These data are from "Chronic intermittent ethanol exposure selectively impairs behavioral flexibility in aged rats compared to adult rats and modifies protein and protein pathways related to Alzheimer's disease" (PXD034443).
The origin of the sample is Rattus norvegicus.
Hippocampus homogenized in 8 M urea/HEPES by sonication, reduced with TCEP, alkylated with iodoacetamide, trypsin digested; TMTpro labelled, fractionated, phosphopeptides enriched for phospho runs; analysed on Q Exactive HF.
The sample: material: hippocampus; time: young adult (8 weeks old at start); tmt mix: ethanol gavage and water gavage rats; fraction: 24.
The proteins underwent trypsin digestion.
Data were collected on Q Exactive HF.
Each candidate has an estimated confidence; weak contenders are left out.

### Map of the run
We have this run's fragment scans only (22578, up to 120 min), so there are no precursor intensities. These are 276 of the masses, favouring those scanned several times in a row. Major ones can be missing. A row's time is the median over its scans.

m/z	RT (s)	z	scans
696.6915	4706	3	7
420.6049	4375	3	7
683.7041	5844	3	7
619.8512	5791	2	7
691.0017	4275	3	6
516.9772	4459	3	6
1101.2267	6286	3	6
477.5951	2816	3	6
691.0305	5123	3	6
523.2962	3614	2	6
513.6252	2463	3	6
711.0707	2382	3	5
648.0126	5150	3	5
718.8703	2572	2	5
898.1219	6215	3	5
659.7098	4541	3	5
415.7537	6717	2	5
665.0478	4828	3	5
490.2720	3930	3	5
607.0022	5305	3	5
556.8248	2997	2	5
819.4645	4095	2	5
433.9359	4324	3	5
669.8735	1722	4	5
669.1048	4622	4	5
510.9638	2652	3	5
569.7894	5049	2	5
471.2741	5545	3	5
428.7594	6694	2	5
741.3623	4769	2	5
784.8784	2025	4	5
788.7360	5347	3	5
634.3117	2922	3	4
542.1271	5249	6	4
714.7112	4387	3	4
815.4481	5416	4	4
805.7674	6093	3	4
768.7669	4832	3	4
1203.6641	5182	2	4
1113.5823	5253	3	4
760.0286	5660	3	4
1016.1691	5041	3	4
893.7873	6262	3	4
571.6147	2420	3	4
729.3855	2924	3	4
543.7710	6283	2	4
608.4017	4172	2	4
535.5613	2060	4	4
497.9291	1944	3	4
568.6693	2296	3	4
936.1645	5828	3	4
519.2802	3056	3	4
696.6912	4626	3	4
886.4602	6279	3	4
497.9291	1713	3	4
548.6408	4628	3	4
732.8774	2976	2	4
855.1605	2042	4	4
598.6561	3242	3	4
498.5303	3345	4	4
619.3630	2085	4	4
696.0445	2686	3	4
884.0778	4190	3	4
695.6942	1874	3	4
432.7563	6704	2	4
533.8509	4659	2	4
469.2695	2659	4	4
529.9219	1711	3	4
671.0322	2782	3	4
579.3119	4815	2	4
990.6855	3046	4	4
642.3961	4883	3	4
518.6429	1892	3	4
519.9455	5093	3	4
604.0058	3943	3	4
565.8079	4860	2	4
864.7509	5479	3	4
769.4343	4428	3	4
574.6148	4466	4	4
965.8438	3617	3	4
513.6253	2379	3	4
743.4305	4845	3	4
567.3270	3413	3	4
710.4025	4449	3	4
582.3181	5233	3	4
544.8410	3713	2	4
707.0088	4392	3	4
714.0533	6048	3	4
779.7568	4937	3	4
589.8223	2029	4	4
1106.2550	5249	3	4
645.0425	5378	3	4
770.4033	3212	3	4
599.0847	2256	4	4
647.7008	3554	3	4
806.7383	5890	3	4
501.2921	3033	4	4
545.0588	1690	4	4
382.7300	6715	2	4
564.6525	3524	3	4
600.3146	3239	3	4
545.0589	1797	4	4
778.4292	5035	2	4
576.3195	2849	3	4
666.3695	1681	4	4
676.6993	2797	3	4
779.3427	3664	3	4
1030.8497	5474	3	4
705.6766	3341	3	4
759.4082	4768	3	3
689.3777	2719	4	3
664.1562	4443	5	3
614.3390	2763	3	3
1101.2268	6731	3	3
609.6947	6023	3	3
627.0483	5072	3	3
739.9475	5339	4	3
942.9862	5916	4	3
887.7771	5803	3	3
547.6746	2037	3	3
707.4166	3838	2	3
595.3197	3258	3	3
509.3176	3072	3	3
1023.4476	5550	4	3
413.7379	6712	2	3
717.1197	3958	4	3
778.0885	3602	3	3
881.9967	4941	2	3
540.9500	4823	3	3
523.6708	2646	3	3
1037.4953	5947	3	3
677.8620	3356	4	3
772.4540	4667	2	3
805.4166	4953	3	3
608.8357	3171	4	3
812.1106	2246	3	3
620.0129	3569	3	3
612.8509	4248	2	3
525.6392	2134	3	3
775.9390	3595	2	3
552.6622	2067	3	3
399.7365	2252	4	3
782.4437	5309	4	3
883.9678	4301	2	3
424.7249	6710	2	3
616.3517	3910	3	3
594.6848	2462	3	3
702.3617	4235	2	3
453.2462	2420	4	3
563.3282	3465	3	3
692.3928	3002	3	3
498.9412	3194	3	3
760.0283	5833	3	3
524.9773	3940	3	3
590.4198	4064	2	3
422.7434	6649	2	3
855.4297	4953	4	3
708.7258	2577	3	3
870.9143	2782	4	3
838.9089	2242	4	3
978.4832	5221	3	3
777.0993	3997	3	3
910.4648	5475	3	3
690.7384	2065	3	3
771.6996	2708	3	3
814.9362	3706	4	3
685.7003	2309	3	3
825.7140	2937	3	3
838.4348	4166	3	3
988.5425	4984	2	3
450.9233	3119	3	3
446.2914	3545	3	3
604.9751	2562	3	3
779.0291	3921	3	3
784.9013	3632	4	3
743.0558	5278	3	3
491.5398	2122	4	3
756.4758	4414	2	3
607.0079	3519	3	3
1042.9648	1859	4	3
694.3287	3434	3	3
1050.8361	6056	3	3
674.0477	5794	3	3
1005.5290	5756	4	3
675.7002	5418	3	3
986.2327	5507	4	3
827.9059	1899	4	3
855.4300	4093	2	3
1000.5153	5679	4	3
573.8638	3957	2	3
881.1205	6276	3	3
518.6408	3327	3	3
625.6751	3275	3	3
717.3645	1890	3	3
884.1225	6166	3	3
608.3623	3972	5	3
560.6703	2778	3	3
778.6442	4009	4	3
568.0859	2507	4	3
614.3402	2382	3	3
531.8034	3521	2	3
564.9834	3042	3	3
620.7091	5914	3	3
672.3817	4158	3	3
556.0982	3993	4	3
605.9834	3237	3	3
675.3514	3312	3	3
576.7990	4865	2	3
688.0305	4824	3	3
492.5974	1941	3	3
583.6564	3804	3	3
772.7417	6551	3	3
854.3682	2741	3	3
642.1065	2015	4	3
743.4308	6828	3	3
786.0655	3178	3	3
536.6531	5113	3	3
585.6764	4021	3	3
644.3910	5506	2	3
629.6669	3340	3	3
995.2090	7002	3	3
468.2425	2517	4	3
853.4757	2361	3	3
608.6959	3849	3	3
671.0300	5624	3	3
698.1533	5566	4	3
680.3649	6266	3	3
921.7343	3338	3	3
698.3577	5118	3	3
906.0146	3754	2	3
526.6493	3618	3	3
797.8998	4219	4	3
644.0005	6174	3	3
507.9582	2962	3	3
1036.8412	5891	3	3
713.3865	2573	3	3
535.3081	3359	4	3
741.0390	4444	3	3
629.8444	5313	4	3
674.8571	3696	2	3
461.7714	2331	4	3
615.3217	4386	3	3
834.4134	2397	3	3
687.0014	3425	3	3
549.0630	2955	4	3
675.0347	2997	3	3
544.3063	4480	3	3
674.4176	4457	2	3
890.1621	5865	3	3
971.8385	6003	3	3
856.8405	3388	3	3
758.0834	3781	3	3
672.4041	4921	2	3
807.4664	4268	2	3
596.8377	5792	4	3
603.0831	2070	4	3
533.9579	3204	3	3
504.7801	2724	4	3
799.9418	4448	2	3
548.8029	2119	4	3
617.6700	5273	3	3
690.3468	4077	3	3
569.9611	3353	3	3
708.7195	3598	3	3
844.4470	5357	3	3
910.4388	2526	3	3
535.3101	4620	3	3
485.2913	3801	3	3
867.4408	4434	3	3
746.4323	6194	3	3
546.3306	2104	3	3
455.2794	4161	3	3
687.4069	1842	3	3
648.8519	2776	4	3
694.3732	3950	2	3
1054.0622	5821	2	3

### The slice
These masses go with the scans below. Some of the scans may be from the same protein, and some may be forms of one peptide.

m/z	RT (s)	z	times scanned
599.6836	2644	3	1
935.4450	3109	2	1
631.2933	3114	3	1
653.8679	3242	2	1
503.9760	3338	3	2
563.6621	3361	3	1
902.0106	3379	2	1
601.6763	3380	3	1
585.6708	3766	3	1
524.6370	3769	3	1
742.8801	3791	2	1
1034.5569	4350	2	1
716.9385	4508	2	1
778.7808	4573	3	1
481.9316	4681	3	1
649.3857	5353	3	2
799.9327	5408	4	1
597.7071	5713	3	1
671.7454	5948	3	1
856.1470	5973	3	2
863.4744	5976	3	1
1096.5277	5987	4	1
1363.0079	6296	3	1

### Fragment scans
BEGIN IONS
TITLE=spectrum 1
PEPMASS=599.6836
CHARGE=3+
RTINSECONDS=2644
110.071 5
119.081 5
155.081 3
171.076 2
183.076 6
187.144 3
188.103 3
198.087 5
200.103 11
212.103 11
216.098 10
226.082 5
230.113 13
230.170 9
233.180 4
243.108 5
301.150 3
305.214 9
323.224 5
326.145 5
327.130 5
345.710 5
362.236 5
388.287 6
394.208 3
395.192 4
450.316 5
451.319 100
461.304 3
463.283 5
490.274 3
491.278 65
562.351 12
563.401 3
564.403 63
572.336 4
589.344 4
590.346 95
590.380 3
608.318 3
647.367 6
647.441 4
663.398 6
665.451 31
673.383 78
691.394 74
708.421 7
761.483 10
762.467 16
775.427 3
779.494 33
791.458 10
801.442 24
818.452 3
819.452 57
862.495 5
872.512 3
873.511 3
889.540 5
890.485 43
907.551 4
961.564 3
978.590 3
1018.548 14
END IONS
Proposed peptide: (tmtpro)-GEVTQAQNTLK(tmtpro) (confidence 0.99)
From: Early endosome antigen 1 (Eea1, A0A8I6AIN6)
Identified fragments: {"int(NT-CO)": 188.10, "int(NT-H2O)": 198.09, "int(QA)": 200.10, "int(TQ-H2O)": 212.10, "int(NT)": 216.10, "int(TQ)": 230.11, "int(QN)": 243.11, "int(TQA)": 301.15, "whole tag": 305.21, "b1": 362.24, "y1": 451.32, "a2": 463.28, "b2": 491.28, "a3": 562.35, "y2": 564.40, "b3-H2O": 572.34, "b3": 590.35, "y3-H2O": 647.44, "a4": 663.40, "y3": 665.45, "b4-H2O": 673.38, "b4": 691.39, "y4-H2O": 761.48, "y4-NH3": 762.47, "y4": 779.49, "a5": 791.46, "b5-H2O": 801.44, "b5": 819.45, "a6": 862.50, "y5-H2O": 889.54, "b6": 890.49, "y5": 907.55, "y6-NH3": 961.56, "y6": 978.59, "b7": 1018.55}

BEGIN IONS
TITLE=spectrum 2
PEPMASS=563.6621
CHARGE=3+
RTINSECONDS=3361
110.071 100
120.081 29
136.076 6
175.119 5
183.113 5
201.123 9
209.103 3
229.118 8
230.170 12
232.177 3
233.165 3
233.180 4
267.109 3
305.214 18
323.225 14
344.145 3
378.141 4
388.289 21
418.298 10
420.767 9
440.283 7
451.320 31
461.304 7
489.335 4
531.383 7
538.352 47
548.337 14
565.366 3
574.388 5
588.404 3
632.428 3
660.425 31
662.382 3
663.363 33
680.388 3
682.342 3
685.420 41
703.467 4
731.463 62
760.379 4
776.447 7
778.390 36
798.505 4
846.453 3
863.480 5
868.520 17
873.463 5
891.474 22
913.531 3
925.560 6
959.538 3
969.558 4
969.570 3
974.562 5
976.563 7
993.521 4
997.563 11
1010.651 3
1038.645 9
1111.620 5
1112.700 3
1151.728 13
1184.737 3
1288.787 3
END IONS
Proposed peptide: LDDK(tmtpro)DLFSK(tmtpro) (confidence 0.99)
From: Copine-7 (Cpne7, H1UBN0)
Identified fragments: {"imm F": 120.08, "a2": 201.12, "b2": 229.12, "whole tag": 305.21, "b3": 344.15, "y1": 451.32, "y2": 538.35, "int(DDK(tmtpro))": 663.36, "y3": 685.42, "b4": 776.45, "int(DDK(tmtpro)D)": 778.39, "y4": 798.51, "a5": 863.48, "b5-H2O": 873.46, "b5": 891.47, "y5": 913.53}

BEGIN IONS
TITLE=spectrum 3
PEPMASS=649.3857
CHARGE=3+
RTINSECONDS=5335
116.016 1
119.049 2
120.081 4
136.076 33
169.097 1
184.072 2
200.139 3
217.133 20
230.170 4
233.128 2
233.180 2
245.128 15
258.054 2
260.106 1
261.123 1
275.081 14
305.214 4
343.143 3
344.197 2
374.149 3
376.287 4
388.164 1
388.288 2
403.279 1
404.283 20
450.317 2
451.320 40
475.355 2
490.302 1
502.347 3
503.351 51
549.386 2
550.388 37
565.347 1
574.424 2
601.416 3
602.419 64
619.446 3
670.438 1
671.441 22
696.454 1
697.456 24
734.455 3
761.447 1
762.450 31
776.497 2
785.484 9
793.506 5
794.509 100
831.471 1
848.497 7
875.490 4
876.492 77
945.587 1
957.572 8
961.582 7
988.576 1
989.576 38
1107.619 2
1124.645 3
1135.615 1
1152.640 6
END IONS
Proposed peptide: (tmtpro)-VVVC(cam)NLYPFVK(tmtpro) (confidence 0.99)
From: Bifunctional purine biosynthesis protein ATIC (Atic, O35567)
Identified fragments: {"imm F": 120.08, "imm Y": 136.08, "int(PF-CO)": 217.13, "int(YP-CO)": 233.13, "int(PF)": 245.13, "int(VC(cam))": 260.11, "int(YP)": 261.12, "int(C(cam)N)": 275.08, "whole tag": 305.21, "int(PFV)": 344.20, "int(VC(cam)N)": 374.15, "a1": 376.29, "int(C(cam)NL)": 388.16, "b1": 404.28, "y1": 451.32, "a2": 475.36, "b2": 503.35, "y2": 550.39, "a3": 574.42, "b3": 602.42, "y3": 697.46, "a4": 734.46, "b4": 762.45, "y4-H2O": 776.50, "y4": 794.51, "a5": 848.50, "b5": 876.49, "y5": 957.57, "a6": 961.58, "b6": 989.58, "a7": 1124.65, "b7-NH3": 1135.62, "b7": 1152.64}

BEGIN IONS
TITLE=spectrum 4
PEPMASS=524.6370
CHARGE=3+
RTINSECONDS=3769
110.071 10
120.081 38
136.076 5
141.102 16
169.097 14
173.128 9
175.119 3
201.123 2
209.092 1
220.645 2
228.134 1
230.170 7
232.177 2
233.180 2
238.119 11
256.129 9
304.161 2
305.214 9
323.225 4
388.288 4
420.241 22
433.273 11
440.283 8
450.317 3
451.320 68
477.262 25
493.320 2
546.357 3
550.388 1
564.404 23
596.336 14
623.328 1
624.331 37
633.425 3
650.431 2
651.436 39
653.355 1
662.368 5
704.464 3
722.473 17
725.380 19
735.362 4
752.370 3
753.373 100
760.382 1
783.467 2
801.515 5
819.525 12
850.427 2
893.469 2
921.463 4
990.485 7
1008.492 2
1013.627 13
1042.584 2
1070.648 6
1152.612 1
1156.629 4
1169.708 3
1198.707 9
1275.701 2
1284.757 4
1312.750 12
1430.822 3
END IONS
Proposed peptide: (tmtpro)-N(deam)GFEPASLK(tmtpro) (confidence 0.99)
From: Myosin-9 (Myh9, Q62812)
Identified fragments: {"imm F": 120.08, "int(PA-CO)": 141.10, "int(PA)": 169.10, "int(SL-CO)": 173.13, "int(SL)": 201.12, "int(PAS-H2O)": 238.12, "int(PAS)": 256.13, "whole tag": 305.21, "b1": 420.24, "y1": 451.32, "b2": 477.26, "y2": 564.40, "a3": 596.34, "b3": 624.33, "y3-H2O": 633.43, "y3": 651.44, "y4-H2O": 704.46, "y4": 722.47, "a4": 725.38, "b4-H2O": 735.36, "b4": 753.37, "y5-H2O": 801.52, "y5": 819.53, "b5": 850.43, "a6": 893.47, "b6": 921.46, "b7-H2O": 990.49, "b7": 1008.49}

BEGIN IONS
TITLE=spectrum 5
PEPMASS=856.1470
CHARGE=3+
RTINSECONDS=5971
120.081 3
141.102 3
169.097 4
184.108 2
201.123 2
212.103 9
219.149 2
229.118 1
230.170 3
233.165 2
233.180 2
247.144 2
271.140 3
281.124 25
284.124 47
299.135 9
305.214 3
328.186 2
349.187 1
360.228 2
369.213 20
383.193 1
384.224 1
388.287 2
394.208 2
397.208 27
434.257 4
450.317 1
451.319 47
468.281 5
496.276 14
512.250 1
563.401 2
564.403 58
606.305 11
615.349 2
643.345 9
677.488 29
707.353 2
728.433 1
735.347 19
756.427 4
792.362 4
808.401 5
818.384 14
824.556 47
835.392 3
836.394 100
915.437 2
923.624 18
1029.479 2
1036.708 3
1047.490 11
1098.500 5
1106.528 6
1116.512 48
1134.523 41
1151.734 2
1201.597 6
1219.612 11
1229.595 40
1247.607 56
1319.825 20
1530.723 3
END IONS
Proposed peptide: (tmtpro)-EGDETPNSIPADIVFIIK(tmtpro) (confidence 0.99)
From: DnaJ (Hsp40) homolog, subfamily B, member 4 (Dnajb4, A0A9K3Y755)
Identified fragments: {"imm F": 120.08, "int(PA-CO)": 141.10, "int(PA)": 169.10, "int(PN-CO)": 184.11, "int(SI)": 201.12, "int(PN)": 212.10, "int(VF-CO)": 219.15, "int(DI)": 229.12, "int(VF)": 247.14, "int(PNS-H2O)": 281.12, "int(PAD)": 284.12, "int(PNS)": 299.14, "whole tag": 305.21, "int(DIV)": 328.19, "int(IVF)": 360.23, "int(SIPA)": 369.21, "int(IPAD)": 397.21, "b1": 434.26, "y1": 451.32, "int(PADIV)": 496.28, "y2": 564.40, "b3": 606.31, "int(PADIVF)": 643.35, "y3": 677.49, "a4": 707.35, "b4": 735.35, "a5": 808.40, "b5-H2O": 818.38, "y4": 824.56, "b5": 836.39, "b6-H2O": 915.44, "y5": 923.62, "b7-H2O": 1029.48, "y6": 1036.71, "b7": 1047.49, "a8": 1106.53, "b8-H2O": 1116.51, "b8": 1134.52, "y7": 1151.73, "a9": 1219.61, "b9-H2O": 1229.60, "b9": 1247.61, "y9": 1319.83, "b12": 1530.72}

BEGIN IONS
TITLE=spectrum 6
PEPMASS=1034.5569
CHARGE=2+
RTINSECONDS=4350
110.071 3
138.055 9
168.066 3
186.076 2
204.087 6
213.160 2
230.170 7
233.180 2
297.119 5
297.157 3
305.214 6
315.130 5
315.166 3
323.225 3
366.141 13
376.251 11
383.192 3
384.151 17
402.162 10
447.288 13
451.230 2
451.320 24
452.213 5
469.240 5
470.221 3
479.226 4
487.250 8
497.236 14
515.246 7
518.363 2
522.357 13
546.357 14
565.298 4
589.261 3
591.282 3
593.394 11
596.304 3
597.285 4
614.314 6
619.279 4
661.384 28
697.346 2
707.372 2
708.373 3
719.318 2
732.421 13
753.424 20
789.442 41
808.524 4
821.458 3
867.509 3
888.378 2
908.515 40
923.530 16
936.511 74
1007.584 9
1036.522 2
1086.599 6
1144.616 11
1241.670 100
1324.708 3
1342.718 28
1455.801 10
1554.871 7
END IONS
Proposed peptide: EANSIVITPGYGLC(cam)AAK(tmtpro) (confidence 0.99)
From: proton-translocating NAD(P)(+) transhydrogenase (Nnt, A0A8I6A0P0)
Identified fragments: {"b3-H2O": 297.12, "int(NSI-H2O)": 297.16, "whole tag": 305.21, "b3": 315.13, "int(NSI)": 315.17, "b4-H2O": 384.15, "b4": 402.16, "y1": 451.32, "a5": 487.25, "b5-H2O": 497.24, "b5": 515.25, "y2": 522.36, "y3": 593.39, "b6-H2O": 596.30, "b6-NH3": 597.29, "b6": 614.31, "y4": 753.42, "y6": 923.53, "y7": 1086.60}

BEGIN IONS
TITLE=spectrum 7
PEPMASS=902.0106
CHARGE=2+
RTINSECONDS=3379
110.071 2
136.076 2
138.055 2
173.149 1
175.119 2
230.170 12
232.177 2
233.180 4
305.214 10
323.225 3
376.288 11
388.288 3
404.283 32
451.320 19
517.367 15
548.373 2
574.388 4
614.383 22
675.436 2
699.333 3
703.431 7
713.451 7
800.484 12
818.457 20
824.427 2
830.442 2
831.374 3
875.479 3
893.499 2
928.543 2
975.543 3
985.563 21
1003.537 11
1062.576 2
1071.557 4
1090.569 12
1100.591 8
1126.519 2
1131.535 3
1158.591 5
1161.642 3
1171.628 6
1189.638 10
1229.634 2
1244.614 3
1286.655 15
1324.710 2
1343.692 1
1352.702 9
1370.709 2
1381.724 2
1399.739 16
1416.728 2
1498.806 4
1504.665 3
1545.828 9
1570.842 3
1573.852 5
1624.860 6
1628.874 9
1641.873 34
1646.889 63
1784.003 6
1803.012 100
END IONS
Proposed peptide: (tmtpro)-VIGEDGQSVYK(tmtpro) (confidence 0.99)
From: Serine/threonine-protein kinase TBK1 (Tbk1, D4A7D3)
Identified fragments: {"imm Y": 136.08, "whole tag": 305.21, "a1": 376.29, "b1": 404.28, "y1": 451.32, "b2": 517.37, "b3": 574.39, "y2": 614.38, "a4": 675.44, "b4": 703.43, "y3": 713.45, "y4": 800.48, "b5": 818.46, "b6": 875.48, "p-NH3++": 893.50, "y5": 928.54, "a7": 975.54, "y6": 985.56, "b7": 1003.54, "a8": 1062.58, "b8": 1090.57, "y7": 1100.59, "a9": 1161.64, "b9-H2O": 1171.63, "b9": 1189.64, "y8": 1229.63, "y9": 1286.66, "a10": 1324.71, "b10": 1352.70, "y10-H2O": 1381.72, "y10": 1399.74, "p": 1803.01}

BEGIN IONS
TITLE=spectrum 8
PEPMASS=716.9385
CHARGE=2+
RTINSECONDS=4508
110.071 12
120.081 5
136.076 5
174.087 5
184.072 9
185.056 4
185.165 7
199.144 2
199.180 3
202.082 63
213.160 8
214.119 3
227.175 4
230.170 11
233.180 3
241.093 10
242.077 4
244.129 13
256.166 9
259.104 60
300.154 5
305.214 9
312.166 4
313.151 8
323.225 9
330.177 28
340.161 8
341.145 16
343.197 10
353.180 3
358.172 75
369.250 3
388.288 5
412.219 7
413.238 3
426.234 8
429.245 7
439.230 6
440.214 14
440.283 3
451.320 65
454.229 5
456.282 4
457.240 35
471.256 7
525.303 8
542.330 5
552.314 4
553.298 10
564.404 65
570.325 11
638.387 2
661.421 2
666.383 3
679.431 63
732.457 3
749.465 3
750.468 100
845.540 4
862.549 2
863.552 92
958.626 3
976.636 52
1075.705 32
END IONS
Proposed peptide: NSGVVILADLK(tmtpro) (confidence 0.99)
From: Copine-7 (Cpne7, H1UBN0)
Identified fragments: {"a2": 174.09, "b2-H2O": 184.07, "b2-NH3": 185.06, "int(VI-CO)": 185.17, "int(VV)": 199.14, "int(IL-CO)": 199.18, "b2": 202.08, "int(VI)": 213.16, "int(IL)": 227.18, "b3-H2O": 241.09, "b3-NH3": 242.08, "int(SGV)": 244.13, "int(GVV)": 256.17, "b3": 259.10, "int(LAD)": 300.15, "whole tag": 305.21, "a4": 330.18, "b4-H2O": 340.16, "b4-NH3": 341.15, "int(SGVV)": 343.20, "b4": 358.17, "int(GVVI)": 369.25, "int(ILAD)": 413.24, "a5": 429.25, "b5-H2O": 439.23, "b5-NH3": 440.21, "y1": 451.32, "b5": 457.24, "a6": 542.33, "b6-H2O": 552.31, "b6-NH3": 553.30, "y2": 564.40, "b6": 570.33, "y3-H2O": 661.42, "b7-NH3": 666.38, "y3": 679.43, "y4-H2O": 732.46, "y4": 750.47, "y5-H2O": 845.54, "y5": 863.55, "y6-H2O": 958.63, "y6": 976.64, "y7": 1075.71}

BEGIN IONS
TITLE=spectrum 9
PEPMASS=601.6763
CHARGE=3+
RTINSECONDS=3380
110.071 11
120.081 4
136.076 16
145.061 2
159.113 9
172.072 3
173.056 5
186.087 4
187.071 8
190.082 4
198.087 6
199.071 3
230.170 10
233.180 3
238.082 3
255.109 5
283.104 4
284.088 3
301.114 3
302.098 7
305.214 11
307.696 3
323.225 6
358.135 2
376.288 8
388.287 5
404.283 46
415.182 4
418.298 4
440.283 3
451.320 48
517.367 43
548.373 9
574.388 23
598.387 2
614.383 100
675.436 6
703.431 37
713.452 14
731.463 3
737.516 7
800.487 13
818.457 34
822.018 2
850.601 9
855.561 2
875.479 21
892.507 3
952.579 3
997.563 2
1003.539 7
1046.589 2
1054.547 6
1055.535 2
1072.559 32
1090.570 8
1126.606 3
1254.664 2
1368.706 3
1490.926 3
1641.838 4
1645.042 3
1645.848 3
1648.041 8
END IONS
Same neutral mass as scan 7, in a different charge state and at about the same time. Recurring here: scan 7's b5, b6, b7, b8, y1, y2, y3 and y4.
Proposed peptide: (tmtpro)-VIGEDGQSVYK(tmtpro) (confidence 0.99)
From: Serine/threonine-protein kinase TBK1 (Tbk1, D4A7D3)
Identified fragments: {"imm Y": 136.08, "int(DG-CO)": 145.06, "int(DG)": 173.06, "int(GQ)": 186.09, "int(GE)": 187.07, "int(GED-H2O)": 284.09, "int(DGQ)": 301.11, "int(GED)": 302.10, "whole tag": 305.21, "y2++": 307.70, "a1": 376.29, "b1": 404.28, "int(IGED)": 415.18, "y1": 451.32, "b2": 517.37, "b3": 574.39, "y2": 614.38, "a4": 675.44, "b4": 703.43, "y3": 713.45, "y4": 800.49, "b5": 818.46, "b6": 875.48, "b7": 1003.54, "b8-H2O": 1072.56, "b8": 1090.57}

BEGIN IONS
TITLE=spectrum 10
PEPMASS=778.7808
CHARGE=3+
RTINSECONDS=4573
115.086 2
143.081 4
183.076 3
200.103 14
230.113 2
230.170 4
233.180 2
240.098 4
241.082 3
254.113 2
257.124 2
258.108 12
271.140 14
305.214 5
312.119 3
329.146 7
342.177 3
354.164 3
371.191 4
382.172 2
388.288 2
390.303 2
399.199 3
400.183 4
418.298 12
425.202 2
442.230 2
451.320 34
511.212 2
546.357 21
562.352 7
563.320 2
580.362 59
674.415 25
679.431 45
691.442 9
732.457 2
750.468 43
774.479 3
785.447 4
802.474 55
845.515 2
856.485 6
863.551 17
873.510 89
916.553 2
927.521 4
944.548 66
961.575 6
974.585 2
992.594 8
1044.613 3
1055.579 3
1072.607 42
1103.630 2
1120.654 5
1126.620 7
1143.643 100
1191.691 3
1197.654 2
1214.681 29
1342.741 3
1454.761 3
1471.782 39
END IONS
Proposed peptide: (tmtpro)-LQQQAAQAAQELAVEK(tmtpro) (confidence 0.99)
From: Early endosome antigen 1 (Eea1, A0A8I6AIN6)
Identified fragments: {"int(AA-CO)": 115.09, "int(AA)": 143.08, "int(QA)": 200.10, "int(QE-CO)": 230.11, "int(QE-H2O)": 240.10, "int(QQ)": 257.12, "int(QE)": 258.11, "int(QAA)": 271.14, "whole tag": 305.21, "int(AQE)": 329.15, "int(AAQA)": 342.18, "int(QEL)": 371.19, "a1": 390.30, "int(QQAA)": 399.20, "int(AAQE)": 400.18, "b1": 418.30, "int(AQEL)": 442.23, "y1": 451.32, "b2": 546.36, "y2-H2O": 562.35, "y2": 580.36, "b3": 674.42, "y3": 679.43, "y4-H2O": 732.46, "y4": 750.47, "a4": 774.48, "b4-NH3": 785.45, "b4": 802.47, "a5": 845.52, "b5-NH3": 856.49, "y5": 863.55, "b5": 873.51, "a6": 916.55, "b6-NH3": 927.52, "b6": 944.55, "y6-H2O": 974.59, "y6": 992.59, "a7": 1044.61, "b7-NH3": 1055.58, "b7": 1072.61, "y7-NH3": 1103.63, "y7": 1120.65, "b8-NH3": 1126.62, "b8": 1143.64, "y8": 1191.69, "b9-NH3": 1197.65, "b9": 1214.68, "b10": 1342.74, "b11-NH3": 1454.76, "b11": 1471.78}

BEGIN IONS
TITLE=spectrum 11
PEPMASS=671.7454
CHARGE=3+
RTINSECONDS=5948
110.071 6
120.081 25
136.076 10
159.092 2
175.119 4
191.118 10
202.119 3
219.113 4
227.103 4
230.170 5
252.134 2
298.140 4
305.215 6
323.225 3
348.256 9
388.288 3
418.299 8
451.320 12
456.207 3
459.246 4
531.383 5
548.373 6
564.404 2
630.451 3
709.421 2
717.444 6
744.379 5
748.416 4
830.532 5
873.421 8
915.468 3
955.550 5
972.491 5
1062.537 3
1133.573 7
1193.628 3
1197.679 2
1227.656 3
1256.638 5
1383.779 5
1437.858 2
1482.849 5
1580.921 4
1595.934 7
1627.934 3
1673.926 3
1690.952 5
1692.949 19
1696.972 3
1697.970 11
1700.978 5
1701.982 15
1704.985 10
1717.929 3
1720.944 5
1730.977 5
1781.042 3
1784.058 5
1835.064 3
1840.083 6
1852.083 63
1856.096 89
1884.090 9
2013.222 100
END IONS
Proposed peptide: (tmtpro)-LLVSVLEQGLSPK(tmtpro) + a sodium ion in place of a proton (+21.982 Da) (site open) (confidence 0.40)
From: Chaperone Ric-8A (Ric8a, Q80ZG1), if the peptide is right
Identified fragments: {"whole tag": 305.22, "b1": 418.30, "y1": 451.32, "b2": 531.38, "y2": 548.37, "b3": 630.45, "y8": 1197.68, "y10": 1383.78, "y11": 1482.85, "y12": 1595.93, "p": 2013.22}

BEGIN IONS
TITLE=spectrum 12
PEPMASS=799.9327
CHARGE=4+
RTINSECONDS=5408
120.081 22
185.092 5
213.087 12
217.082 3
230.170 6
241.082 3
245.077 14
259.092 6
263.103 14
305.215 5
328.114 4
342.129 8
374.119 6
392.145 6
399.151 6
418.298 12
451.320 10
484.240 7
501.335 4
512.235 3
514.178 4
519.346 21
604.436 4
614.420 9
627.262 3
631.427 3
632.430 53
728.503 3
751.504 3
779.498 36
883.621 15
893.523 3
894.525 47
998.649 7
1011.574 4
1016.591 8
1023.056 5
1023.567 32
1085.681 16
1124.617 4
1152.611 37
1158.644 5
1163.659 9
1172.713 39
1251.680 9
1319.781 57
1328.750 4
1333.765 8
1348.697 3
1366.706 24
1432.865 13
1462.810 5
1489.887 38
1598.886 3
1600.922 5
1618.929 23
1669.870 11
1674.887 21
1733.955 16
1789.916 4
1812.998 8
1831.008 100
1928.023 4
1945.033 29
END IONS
Proposed peptide: (tmtpro)-LTIFDEEVDPDEGLFSSDK(tmtpro)K(tmtpro) (confidence 0.99)
From: HCLS1-binding protein 3 (RGD1311331_predicted, A6HAL7)
Identified fragments: {"imm F": 120.08, "int(DP-CO)": 185.09, "int(DP)": 213.09, "int(DE-CO)": 217.08, "int(EE-H2O)": 241.08, "int(DE)": 245.08, "int(EE)": 259.09, "int(FD)": 263.10, "whole tag": 305.22, "int(DPD)": 328.11, "int(PDE)": 342.13, "int(DEE)": 374.12, "int(FDE)": 392.15, "int(PDEG)": 399.15, "b1": 418.30, "y1": 451.32, "b2-H2O": 501.34, "int(PDEGL)": 512.24, "b2": 519.35, "a3": 604.44, "b3-H2O": 614.42, "b3": 632.43, "a4": 751.50, "b4": 779.50, "y2": 883.62, "b5": 894.53, "y3": 998.65, "y13++": 1023.06, "b6": 1023.57, "y4": 1085.68, "a7": 1124.62, "b7": 1152.61, "y5": 1172.71, "b8": 1251.68, "y6": 1319.78, "b9-H2O": 1348.70, "b9": 1366.71, "y7": 1432.87, "y8": 1489.89, "y9-H2O": 1600.92, "y9": 1618.93, "y10": 1733.96, "y11-H2O": 1813.00, "y11": 1831.01, "y12-H2O": 1928.02}

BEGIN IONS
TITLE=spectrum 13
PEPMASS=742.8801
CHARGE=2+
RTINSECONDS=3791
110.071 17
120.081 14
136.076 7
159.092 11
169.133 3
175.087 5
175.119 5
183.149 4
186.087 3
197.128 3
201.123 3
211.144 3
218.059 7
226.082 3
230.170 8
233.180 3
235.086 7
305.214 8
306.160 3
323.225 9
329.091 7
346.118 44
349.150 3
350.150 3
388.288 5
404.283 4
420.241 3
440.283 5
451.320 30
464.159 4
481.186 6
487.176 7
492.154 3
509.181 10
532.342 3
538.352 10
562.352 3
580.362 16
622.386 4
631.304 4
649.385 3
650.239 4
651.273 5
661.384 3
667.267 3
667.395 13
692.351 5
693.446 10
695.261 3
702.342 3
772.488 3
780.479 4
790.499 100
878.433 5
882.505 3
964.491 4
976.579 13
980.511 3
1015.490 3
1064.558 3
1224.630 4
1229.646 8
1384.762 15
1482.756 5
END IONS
Proposed peptide: C(cam)GQYWPLEK(tmtpro) (confidence 0.99)
From: Tyrosine-protein phosphatase non-receptor type 9 (Ptpn9, Q641Z2)
Identified fragments: {"imm Y": 136.08, "imm W": 159.09, "int(PL-CO)": 183.15, "int(GQ)": 186.09, "int(PL)": 211.14, "b2": 218.06, "whole tag": 305.21, "b3-NH3": 329.09, "b3": 346.12, "int(GQY)": 349.15, "int(YW)": 350.15, "y1": 451.32, "a4": 481.19, "b4-NH3": 492.15, "b4": 509.18, "y2-H2O": 562.35, "y2": 580.36, "a5": 667.27, "y3": 693.45, "b5": 695.26, "y4-H2O": 772.49, "y4": 790.50, "y5": 976.58}

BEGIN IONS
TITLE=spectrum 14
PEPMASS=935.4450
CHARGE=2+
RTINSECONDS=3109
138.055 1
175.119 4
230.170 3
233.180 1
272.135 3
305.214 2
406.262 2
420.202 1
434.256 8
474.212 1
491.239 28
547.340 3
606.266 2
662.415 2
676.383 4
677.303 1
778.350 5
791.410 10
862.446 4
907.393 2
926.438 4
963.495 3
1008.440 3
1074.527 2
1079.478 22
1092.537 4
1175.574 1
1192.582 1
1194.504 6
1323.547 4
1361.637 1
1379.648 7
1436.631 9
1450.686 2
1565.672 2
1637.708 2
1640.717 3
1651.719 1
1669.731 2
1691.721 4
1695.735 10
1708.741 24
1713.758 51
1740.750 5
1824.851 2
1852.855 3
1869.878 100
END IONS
Proposed peptide: (tmtpro)-ELEDATETADAMNR (confidence 0.99)
From: Myosin-9 (Myh9, Q62812)
Identified fragments: {"y1": 175.12, "y2-NH3": 272.14, "whole tag": 305.21, "a1": 406.26, "y3": 420.20, "b1": 434.26, "y4-NH3": 474.21, "y4": 491.24, "b2": 547.34, "y5": 606.27, "b3": 676.38, "y6": 677.30, "y7": 778.35, "b4": 791.41, "b5": 862.45, "y8": 907.39, "p-H2O++": 926.44, "b6": 963.50, "y9": 1008.44, "b7-H2O": 1074.53, "y10": 1079.48, "b7": 1092.54, "b8-H2O": 1175.57, "y11": 1194.50, "y12": 1323.55, "b10-H2O": 1361.64, "b10": 1379.65, "y13": 1436.63, "b11": 1450.69, "p": 1869.88}

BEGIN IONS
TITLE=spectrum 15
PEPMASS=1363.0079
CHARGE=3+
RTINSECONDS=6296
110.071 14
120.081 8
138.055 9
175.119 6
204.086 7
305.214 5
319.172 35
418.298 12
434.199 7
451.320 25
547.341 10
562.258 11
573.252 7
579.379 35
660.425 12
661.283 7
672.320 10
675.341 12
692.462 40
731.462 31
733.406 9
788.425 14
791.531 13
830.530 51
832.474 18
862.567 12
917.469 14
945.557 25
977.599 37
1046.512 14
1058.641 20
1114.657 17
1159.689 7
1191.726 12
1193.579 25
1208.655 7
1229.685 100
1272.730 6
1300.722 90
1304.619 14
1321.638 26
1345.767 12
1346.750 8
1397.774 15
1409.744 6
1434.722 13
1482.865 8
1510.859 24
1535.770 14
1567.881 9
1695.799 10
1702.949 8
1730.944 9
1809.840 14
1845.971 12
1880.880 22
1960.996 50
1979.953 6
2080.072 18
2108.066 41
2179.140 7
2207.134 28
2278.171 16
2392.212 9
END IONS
Proposed peptide: (tmtpro)-IELAVFHDAPIGYDDFVANC(cam)TIQFEELLQN(deam)GSR (confidence 0.99)
From: Protein kinase C epsilon type (Prkce, P09216)
Identified fragments: {"imm H": 110.07, "imm F": 120.08, "y1": 175.12, "whole tag": 305.21, "y3": 319.17, "b1": 418.30, "y4": 434.20, "b2": 547.34, "y5": 562.26, "b3": 660.43, "int(PIGYDD)": 661.28, "y6": 675.34, "b4": 731.46, "y7": 788.43, "b5": 830.53, "y8": 917.47, "b6": 977.60, "y9": 1046.51, "b7": 1114.66, "y10": 1193.58, "b8": 1229.69, "a9": 1272.73, "b9": 1300.72, "y11-NH3": 1304.62, "y11": 1321.64, "b10": 1397.77, "y12": 1434.72, "a11": 1482.87, "b11": 1510.86, "y13": 1535.77, "b12": 1567.88, "y14": 1695.80, "a13": 1702.95, "b13": 1730.94, "y15": 1809.84, "b14": 1845.97, "y16": 1880.88, "b15": 1961.00, "y17": 1979.95, "a16": 2080.07, "b16": 2108.07, "a17": 2179.14, "b17": 2207.13, "b18": 2278.17, "b19": 2392.21}

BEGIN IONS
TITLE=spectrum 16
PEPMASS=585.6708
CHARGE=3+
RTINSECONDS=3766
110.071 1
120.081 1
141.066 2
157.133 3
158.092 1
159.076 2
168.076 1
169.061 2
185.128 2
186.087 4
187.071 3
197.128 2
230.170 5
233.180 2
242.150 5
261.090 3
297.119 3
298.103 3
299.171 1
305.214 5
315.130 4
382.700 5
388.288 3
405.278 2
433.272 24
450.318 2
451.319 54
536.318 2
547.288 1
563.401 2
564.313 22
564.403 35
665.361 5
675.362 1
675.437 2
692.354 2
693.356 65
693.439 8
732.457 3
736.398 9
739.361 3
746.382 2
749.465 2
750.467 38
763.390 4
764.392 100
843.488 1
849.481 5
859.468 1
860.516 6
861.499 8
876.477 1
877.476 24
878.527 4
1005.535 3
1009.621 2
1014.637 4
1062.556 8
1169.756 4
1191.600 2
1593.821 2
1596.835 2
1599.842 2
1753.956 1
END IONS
Proposed peptide: (tmtpro)-QMEALQGELK(tmtpro) (confidence 0.99)
From: Early endosome antigen 1 (Eea1, A0A8I6AIN6)
Identified fragments: {"int(AL-CO)": 157.13, "int(QG-CO)": 158.09, "int(GE-CO)": 159.08, "int(GE-H2O)": 169.06, "int(AL)": 185.13, "int(QG)": 186.09, "int(GE)": 187.07, "int(LQ)": 242.15, "int(ME)": 261.09, "int(QGE-H2O)": 297.12, "int(LQG)": 299.17, "whole tag": 305.21, "int(QGE)": 315.13, "a1": 405.28, "b1": 433.27, "y1": 451.32, "a2": 536.32, "b2-NH3": 547.29, "b2": 564.31, "y2": 564.40, "a3": 665.36, "y3-H2O": 675.44, "b3": 693.36, "y3": 693.44, "y4-H2O": 732.46, "a4": 736.40, "b4-H2O": 746.38, "y4": 750.47, "b4": 764.39, "a5": 849.48, "b5-H2O": 859.47, "y5-H2O": 860.52, "y5-NH3": 861.50, "b5": 877.48, "y5": 878.53, "b6": 1005.54, "b7": 1062.56, "b8": 1191.60}

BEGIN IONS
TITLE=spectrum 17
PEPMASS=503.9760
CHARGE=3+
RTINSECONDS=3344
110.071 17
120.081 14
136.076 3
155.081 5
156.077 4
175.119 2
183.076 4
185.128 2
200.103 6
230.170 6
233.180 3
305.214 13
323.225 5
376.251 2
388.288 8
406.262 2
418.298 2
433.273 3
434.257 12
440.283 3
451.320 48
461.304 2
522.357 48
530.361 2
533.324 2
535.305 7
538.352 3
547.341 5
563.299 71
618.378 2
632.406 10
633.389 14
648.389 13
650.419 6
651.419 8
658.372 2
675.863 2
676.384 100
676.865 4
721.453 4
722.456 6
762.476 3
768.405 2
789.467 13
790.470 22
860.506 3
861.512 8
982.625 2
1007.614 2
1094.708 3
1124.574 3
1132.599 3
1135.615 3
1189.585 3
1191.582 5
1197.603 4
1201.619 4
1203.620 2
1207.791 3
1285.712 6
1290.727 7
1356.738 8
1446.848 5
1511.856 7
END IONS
Proposed peptide: (tmtpro)-EEILAQAK(tmtpro) (confidence 0.99)
From: Myosin-9 (Myh9, Q62812)
Identified fragments: {"int(LA)": 185.13, "int(AQ)": 200.10, "whole tag": 305.21, "a1": 406.26, "b1": 434.26, "y1": 451.32, "y2": 522.36, "a2": 535.31, "b2": 563.30, "y3-H2O": 632.41, "y3-NH3": 633.39, "a3": 648.39, "y3": 650.42, "b3-H2O": 658.37, "b3": 676.38, "y4": 721.45, "b4": 789.47, "b5": 860.51}

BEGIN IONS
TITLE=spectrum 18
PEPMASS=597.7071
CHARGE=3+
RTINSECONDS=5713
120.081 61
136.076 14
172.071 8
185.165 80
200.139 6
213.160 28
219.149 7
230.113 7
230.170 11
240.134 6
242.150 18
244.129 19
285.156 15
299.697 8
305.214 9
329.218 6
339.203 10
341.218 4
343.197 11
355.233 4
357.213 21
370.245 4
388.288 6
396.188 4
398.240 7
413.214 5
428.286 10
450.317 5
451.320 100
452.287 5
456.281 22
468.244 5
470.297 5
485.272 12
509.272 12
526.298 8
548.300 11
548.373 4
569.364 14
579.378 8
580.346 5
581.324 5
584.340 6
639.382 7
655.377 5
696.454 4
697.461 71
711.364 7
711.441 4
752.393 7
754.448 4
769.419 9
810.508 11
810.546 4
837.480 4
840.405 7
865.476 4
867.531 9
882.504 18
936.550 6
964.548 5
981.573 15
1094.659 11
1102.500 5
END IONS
Proposed peptide: VISGVLQLGNIVFK(tmtpro) (confidence 0.99)
From: Myosin-9 (Myh9, Q62812)
Identified fragments: {"imm F": 120.08, "int(GN)": 172.07, "a2": 185.17, "b2": 213.16, "int(LQ)": 242.15, "int(SGV)": 244.13, "int(LGN)": 285.16, "y2++": 299.70, "whole tag": 305.21, "a4": 329.22, "b4-H2O": 339.20, "int(VLQ)": 341.22, "int(LQL)": 355.23, "b4": 357.21, "int(GVLQ)": 398.24, "int(QLGN)": 413.21, "a5": 428.29, "y1": 451.32, "b5": 456.28, "b6": 569.36, "y3": 697.46, "b8": 810.51, "y4": 810.55, "b9": 867.53, "b10-NH3": 964.55, "b10": 981.57, "b11": 1094.66}

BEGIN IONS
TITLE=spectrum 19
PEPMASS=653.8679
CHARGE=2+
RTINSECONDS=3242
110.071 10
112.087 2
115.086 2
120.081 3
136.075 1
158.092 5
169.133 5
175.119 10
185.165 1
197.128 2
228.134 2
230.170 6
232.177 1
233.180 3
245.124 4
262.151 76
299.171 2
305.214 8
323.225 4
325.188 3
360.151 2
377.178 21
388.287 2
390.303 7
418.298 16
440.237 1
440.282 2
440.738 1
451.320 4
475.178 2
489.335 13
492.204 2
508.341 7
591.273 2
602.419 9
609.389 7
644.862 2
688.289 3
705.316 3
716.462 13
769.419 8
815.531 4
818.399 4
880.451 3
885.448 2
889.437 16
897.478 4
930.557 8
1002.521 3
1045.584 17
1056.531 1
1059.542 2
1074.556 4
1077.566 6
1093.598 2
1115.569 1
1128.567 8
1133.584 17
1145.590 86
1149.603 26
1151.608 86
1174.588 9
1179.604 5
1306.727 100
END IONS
Proposed peptide: (tmtpro)-IALNVDDSR (confidence 0.99)
From: Protein kinase C epsilon type (Prkce, P09216)
Identified fragments: {"imm R-NH3": 112.09, "y1-NH3": 158.09, "y1": 175.12, "y2-NH3": 245.12, "y2": 262.15, "int(ALN)": 299.17, "whole tag": 305.21, "y3-NH3": 360.15, "y3": 377.18, "a1": 390.30, "b1": 418.30, "y4-NH3": 475.18, "b2": 489.34, "y4": 492.20, "y5": 591.27, "b3": 602.42, "p-H2O++": 644.86, "y6-NH3": 688.29, "y6": 705.32, "b4": 716.46, "b5": 815.53, "y7": 818.40, "y8": 889.44, "b6": 930.56, "b7": 1045.58, "p": 1306.73}

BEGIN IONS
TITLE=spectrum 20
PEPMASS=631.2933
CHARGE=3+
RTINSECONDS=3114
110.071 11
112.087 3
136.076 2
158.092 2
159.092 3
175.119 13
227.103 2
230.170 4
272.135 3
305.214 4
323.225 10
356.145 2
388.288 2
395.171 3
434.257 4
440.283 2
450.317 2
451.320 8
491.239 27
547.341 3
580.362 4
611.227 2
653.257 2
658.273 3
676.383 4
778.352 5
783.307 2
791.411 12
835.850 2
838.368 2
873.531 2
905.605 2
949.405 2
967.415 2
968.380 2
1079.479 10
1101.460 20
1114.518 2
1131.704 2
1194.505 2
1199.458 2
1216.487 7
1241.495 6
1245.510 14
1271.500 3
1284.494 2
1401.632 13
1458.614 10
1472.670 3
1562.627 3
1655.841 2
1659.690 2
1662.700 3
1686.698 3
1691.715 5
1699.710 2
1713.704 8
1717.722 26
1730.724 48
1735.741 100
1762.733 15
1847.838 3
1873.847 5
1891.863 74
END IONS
Relative to scan 14, the neutral mass is about 21.98 Da heavier. The peaks in common include that scan's b1, b2, b3, y1, y4, y7 and y10. Shifted by that mass: scan 14's b7 to 1114.52, b10 to 1401.63, b11 to 1472.67, y11 to 1216.49, y13 to 1458.61.
Proposed peptide: (tmtpro)-ELEDATETADAMNR with a sodium ion in place of a proton (+21.982 Da); the site is not settled (confidence 0.90)
From: Myosin-9 (Myh9, Q62812)
Identified fragments: {"imm R-NH3": 112.09, "y1-NH3": 158.09, "y1": 175.12, "y2-NH3": 272.14, "whole tag": 305.21, "b1": 434.26, "y4": 491.24, "b2": 547.34, "b3": 676.38, "y7": 778.35, "y10": 1079.48, "b7": 1114.52, "y11-NH3": 1199.46, "y11": 1216.49, "b10": 1401.63, "y13": 1458.61, "b11": 1472.67, "p": 1891.86}

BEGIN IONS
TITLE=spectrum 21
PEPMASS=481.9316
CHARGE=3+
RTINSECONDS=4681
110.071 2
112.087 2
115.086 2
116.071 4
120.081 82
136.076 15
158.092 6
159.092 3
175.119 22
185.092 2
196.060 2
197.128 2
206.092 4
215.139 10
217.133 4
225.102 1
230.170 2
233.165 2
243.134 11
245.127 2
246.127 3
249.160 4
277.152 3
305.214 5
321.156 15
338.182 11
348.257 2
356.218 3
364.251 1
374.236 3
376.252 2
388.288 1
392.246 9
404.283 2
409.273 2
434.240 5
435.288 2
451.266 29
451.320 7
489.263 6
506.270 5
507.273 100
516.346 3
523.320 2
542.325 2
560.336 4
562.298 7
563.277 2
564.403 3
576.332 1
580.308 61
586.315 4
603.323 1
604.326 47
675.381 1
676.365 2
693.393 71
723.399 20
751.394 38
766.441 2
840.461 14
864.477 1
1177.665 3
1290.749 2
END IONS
Proposed peptide: (tmtpro)-SDPFLELYR (confidence 0.99)
From: Copine-7 (Cpne7, H1UBN0)
Identified fragments: {"imm R-NH3": 112.09, "imm F": 120.08, "imm Y": 136.08, "y1-NH3": 158.09, "y1": 175.12, "int(LE-CO)": 215.14, "int(PF-CO)": 217.13, "int(LE)": 243.13, "int(PF)": 245.13, "whole tag": 305.21, "y2-NH3": 321.16, "y2": 338.18, "int(LEL)": 356.22, "a1": 364.25, "b1": 392.25, "y3-NH3": 434.24, "y3": 451.27, "b2-H2O": 489.26, "b2": 507.27, "y4-H2O": 562.30, "y4-NH3": 563.28, "a3": 576.33, "y4": 580.31, "b3-H2O": 586.32, "b3": 604.33, "y5-H2O": 675.38, "y5-NH3": 676.37, "y5": 693.39, "a4": 723.40, "b4": 751.39, "y6": 840.46, "b5": 864.48}

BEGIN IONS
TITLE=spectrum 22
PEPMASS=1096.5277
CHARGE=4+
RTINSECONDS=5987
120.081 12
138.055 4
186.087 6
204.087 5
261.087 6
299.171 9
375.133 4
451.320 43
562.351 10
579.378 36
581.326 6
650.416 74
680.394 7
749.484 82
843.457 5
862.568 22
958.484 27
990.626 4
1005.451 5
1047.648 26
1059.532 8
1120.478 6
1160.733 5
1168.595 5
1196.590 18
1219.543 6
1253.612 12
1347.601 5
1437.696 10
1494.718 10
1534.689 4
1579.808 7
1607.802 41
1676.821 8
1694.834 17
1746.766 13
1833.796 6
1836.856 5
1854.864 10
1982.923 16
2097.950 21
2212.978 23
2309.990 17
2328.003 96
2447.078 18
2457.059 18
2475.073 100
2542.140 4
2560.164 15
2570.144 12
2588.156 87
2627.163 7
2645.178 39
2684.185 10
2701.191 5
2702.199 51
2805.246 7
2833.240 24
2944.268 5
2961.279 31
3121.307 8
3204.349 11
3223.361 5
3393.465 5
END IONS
Proposed peptide: (tmtpro)-FEVYDTHGPSGLSC(cam)QDDDFLGGMEC(cam)TLGQIVAQK(tmtpro) (confidence 0.99)
From: Copine-7 (Cpne7, H1UBN0)
Identified fragments: {"imm F": 120.08, "int(GQ)": 186.09, "int(LGQ)": 299.17, "int(GGME)": 375.13, "y1": 451.32, "y2-NH3": 562.35, "y2": 579.38, "b2": 581.33, "y3": 650.42, "b3": 680.39, "y4": 749.48, "b4": 843.46, "y5": 862.57, "b5": 958.48, "y6": 990.63, "y7": 1047.65, "b6": 1059.53, "y8": 1160.73, "a7": 1168.60, "b7": 1196.59, "b8": 1253.61, "b10": 1437.70, "b11": 1494.72, "a12": 1579.81, "b12": 1607.80, "b13-H2O": 1676.82, "b13": 1694.83, "b14-H2O": 1836.86, "b14": 1854.86, "b15": 1982.92, "b16": 2097.95, "b17": 2212.98, "b18-H2O": 2309.99, "b18": 2328.00, "a19": 2447.08, "b19-H2O": 2457.06, "b19": 2475.07, "a20": 2560.16, "b20-H2O": 2570.14, "b20": 2588.16, "b21-H2O": 2627.16, "b21": 2645.18, "b22-H2O": 2684.19, "b22": 2702.20, "a23": 2805.25, "b23": 2833.24, "b24-H2O": 2944.27, "b26": 3223.36, "b28": 3393.47}

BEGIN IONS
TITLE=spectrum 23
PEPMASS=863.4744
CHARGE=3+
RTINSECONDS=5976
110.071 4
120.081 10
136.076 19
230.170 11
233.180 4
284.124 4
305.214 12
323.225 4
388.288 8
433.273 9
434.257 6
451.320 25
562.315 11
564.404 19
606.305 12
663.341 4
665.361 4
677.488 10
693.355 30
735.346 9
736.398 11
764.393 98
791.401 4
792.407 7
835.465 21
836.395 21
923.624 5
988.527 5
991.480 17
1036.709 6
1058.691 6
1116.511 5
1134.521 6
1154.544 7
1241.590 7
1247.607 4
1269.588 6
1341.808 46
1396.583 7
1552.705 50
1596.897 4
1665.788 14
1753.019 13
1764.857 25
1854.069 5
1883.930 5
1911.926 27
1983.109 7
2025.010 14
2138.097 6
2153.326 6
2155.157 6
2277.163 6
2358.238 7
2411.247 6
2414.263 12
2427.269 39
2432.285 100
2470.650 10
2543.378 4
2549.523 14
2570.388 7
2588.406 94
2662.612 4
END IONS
Compared with scan 5, the neutral mass is about 21.98 Da heavier. Shared peaks include that scan's b5, b8, b9, y1, y2, y3, y5 and y6. Moved by the same mass: that scan's b12 to 1552.71, y9 to 1341.81.
Proposed peptide: (tmtpro)-EGDETPNSIPADIVFIIK(tmtpro), carrying a sodium ion in place of a proton (+21.982 Da) at an undetermined site (confidence 0.90)
From: DnaJ (Hsp40) homolog, subfamily B, member 4 (Dnajb4, A0A9K3Y755)
Identified fragments: {"imm F": 120.08, "whole tag": 305.21, "b1": 434.26, "y1": 451.32, "y2": 564.40, "b3": 606.31, "y3": 677.49, "b4": 735.35, "b5": 836.40, "y5": 923.62, "y6": 1036.71, "b8-H2O": 1116.51, "b8": 1134.52, "b9": 1247.61, "y9": 1341.81, "b12": 1552.71, "b13": 1665.79, "y13": 1753.02, "b14": 1764.86, "y14": 1854.07, "a15": 1883.93, "b15": 1911.93, "y15": 1983.11, "b16": 2025.01, "b17": 2138.10, "y17": 2155.16, "p": 2588.41}

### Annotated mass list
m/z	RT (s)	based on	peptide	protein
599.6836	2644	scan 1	(tmtpro)-GEVTQAQNTLK(tmtpro)	Eea1
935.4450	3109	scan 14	(tmtpro)-ELEDATETADAMNR	Myh9
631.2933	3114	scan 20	(tmtpro)-ELEDATETADAMNR plus a sodium ion in place of a proton (+21.982 Da), site not determined	Myh9
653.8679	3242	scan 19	(tmtpro)-IALNVDDSR	Prkce
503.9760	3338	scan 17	(tmtpro)-EEILAQAK(tmtpro)	Myh9
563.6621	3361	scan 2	LDDK(tmtpro)DLFSK(tmtpro)	Cpne7
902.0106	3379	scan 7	(tmtpro)-VIGEDGQSVYK(tmtpro)	Tbk1
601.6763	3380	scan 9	(tmtpro)-VIGEDGQSVYK(tmtpro)	Tbk1
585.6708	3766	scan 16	(tmtpro)-QMEALQGELK(tmtpro)	Eea1
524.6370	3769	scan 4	(tmtpro)-N(deam)GFEPASLK(tmtpro)	Myh9
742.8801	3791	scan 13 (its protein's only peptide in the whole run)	C(cam)GQYWPLEK(tmtpro)	Ptpn9 (rests on one peptide)
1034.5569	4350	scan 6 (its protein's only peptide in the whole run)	EANSIVITPGYGLC(cam)AAK(tmtpro)	Nnt (rests on one peptide)
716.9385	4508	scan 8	NSGVVILADLK(tmtpro)	Cpne7
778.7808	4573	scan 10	(tmtpro)-LQQQAAQAAQELAVEK(tmtpro)	Eea1
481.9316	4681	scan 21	(tmtpro)-SDPFLELYR	Cpne7
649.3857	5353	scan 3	(tmtpro)-VVVC(cam)NLYPFVK(tmtpro)	Atic
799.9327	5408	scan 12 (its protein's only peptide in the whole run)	(tmtpro)-LTIFDEEVDPDEGLFSSDK(tmtpro)K(tmtpro)	HCLS1-binding protein 3 (A6HAL7) (rests on one peptide)
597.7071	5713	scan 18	VISGVLQLGNIVFK(tmtpro)	Myh9
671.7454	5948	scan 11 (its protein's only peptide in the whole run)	(tmtpro)-LLVSVLEQGLSPK(tmtpro) plus a sodium ion in place of a proton (+21.982 Da), site not determined (only a guess)	Ric8a, if the peptide is right (rests on one peptide)
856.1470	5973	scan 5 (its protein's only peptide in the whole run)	(tmtpro)-EGDETPNSIPADIVFIIK(tmtpro)	Dnajb4 (rests on one peptide)
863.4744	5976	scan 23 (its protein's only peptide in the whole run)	(tmtpro)-EGDETPNSIPADIVFIIK(tmtpro) with a sodium ion in place of a proton (+21.982 Da) (unlocalised)	Dnajb4 (rests on one peptide)
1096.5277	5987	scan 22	(tmtpro)-FEVYDTHGPSGLSC(cam)QDDDFLGGMEC(cam)TLGQIVAQK(tmtpro)	Cpne7
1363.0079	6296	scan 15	(tmtpro)-IELAVFHDAPIGYDDFVANC(cam)TIQFEELLQN(deam)GSR	Prkce

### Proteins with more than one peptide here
- Scans 1, 10 and 16: 3 peptides of Early endosome antigen 1 (Eea1, A0A8I6AIN6). These scans cover residues 1085-1095, 1121-1130 and 1143-1158 of its 1558 residues.
- Scans 2, 8, 21 and 22: 4 peptides of Copine-7 (Cpne7, H1UBN0). These scans cover residues 89-122, 164-181 and 277-287 of its 556 residues.
- Scans 4, 14, 17, 18 and 20: 4 peptides of Myosin-9 (Myh9, Q62812). These scans cover residues 39-47, 342-355, 1663-1670 and 1900-1913 of its 1961 residues.
- Scans 15 and 19: 2 peptides of Protein kinase C epsilon type (Prkce, P09216). These scans cover residues 42-50 and 79-111 of its 737 residues.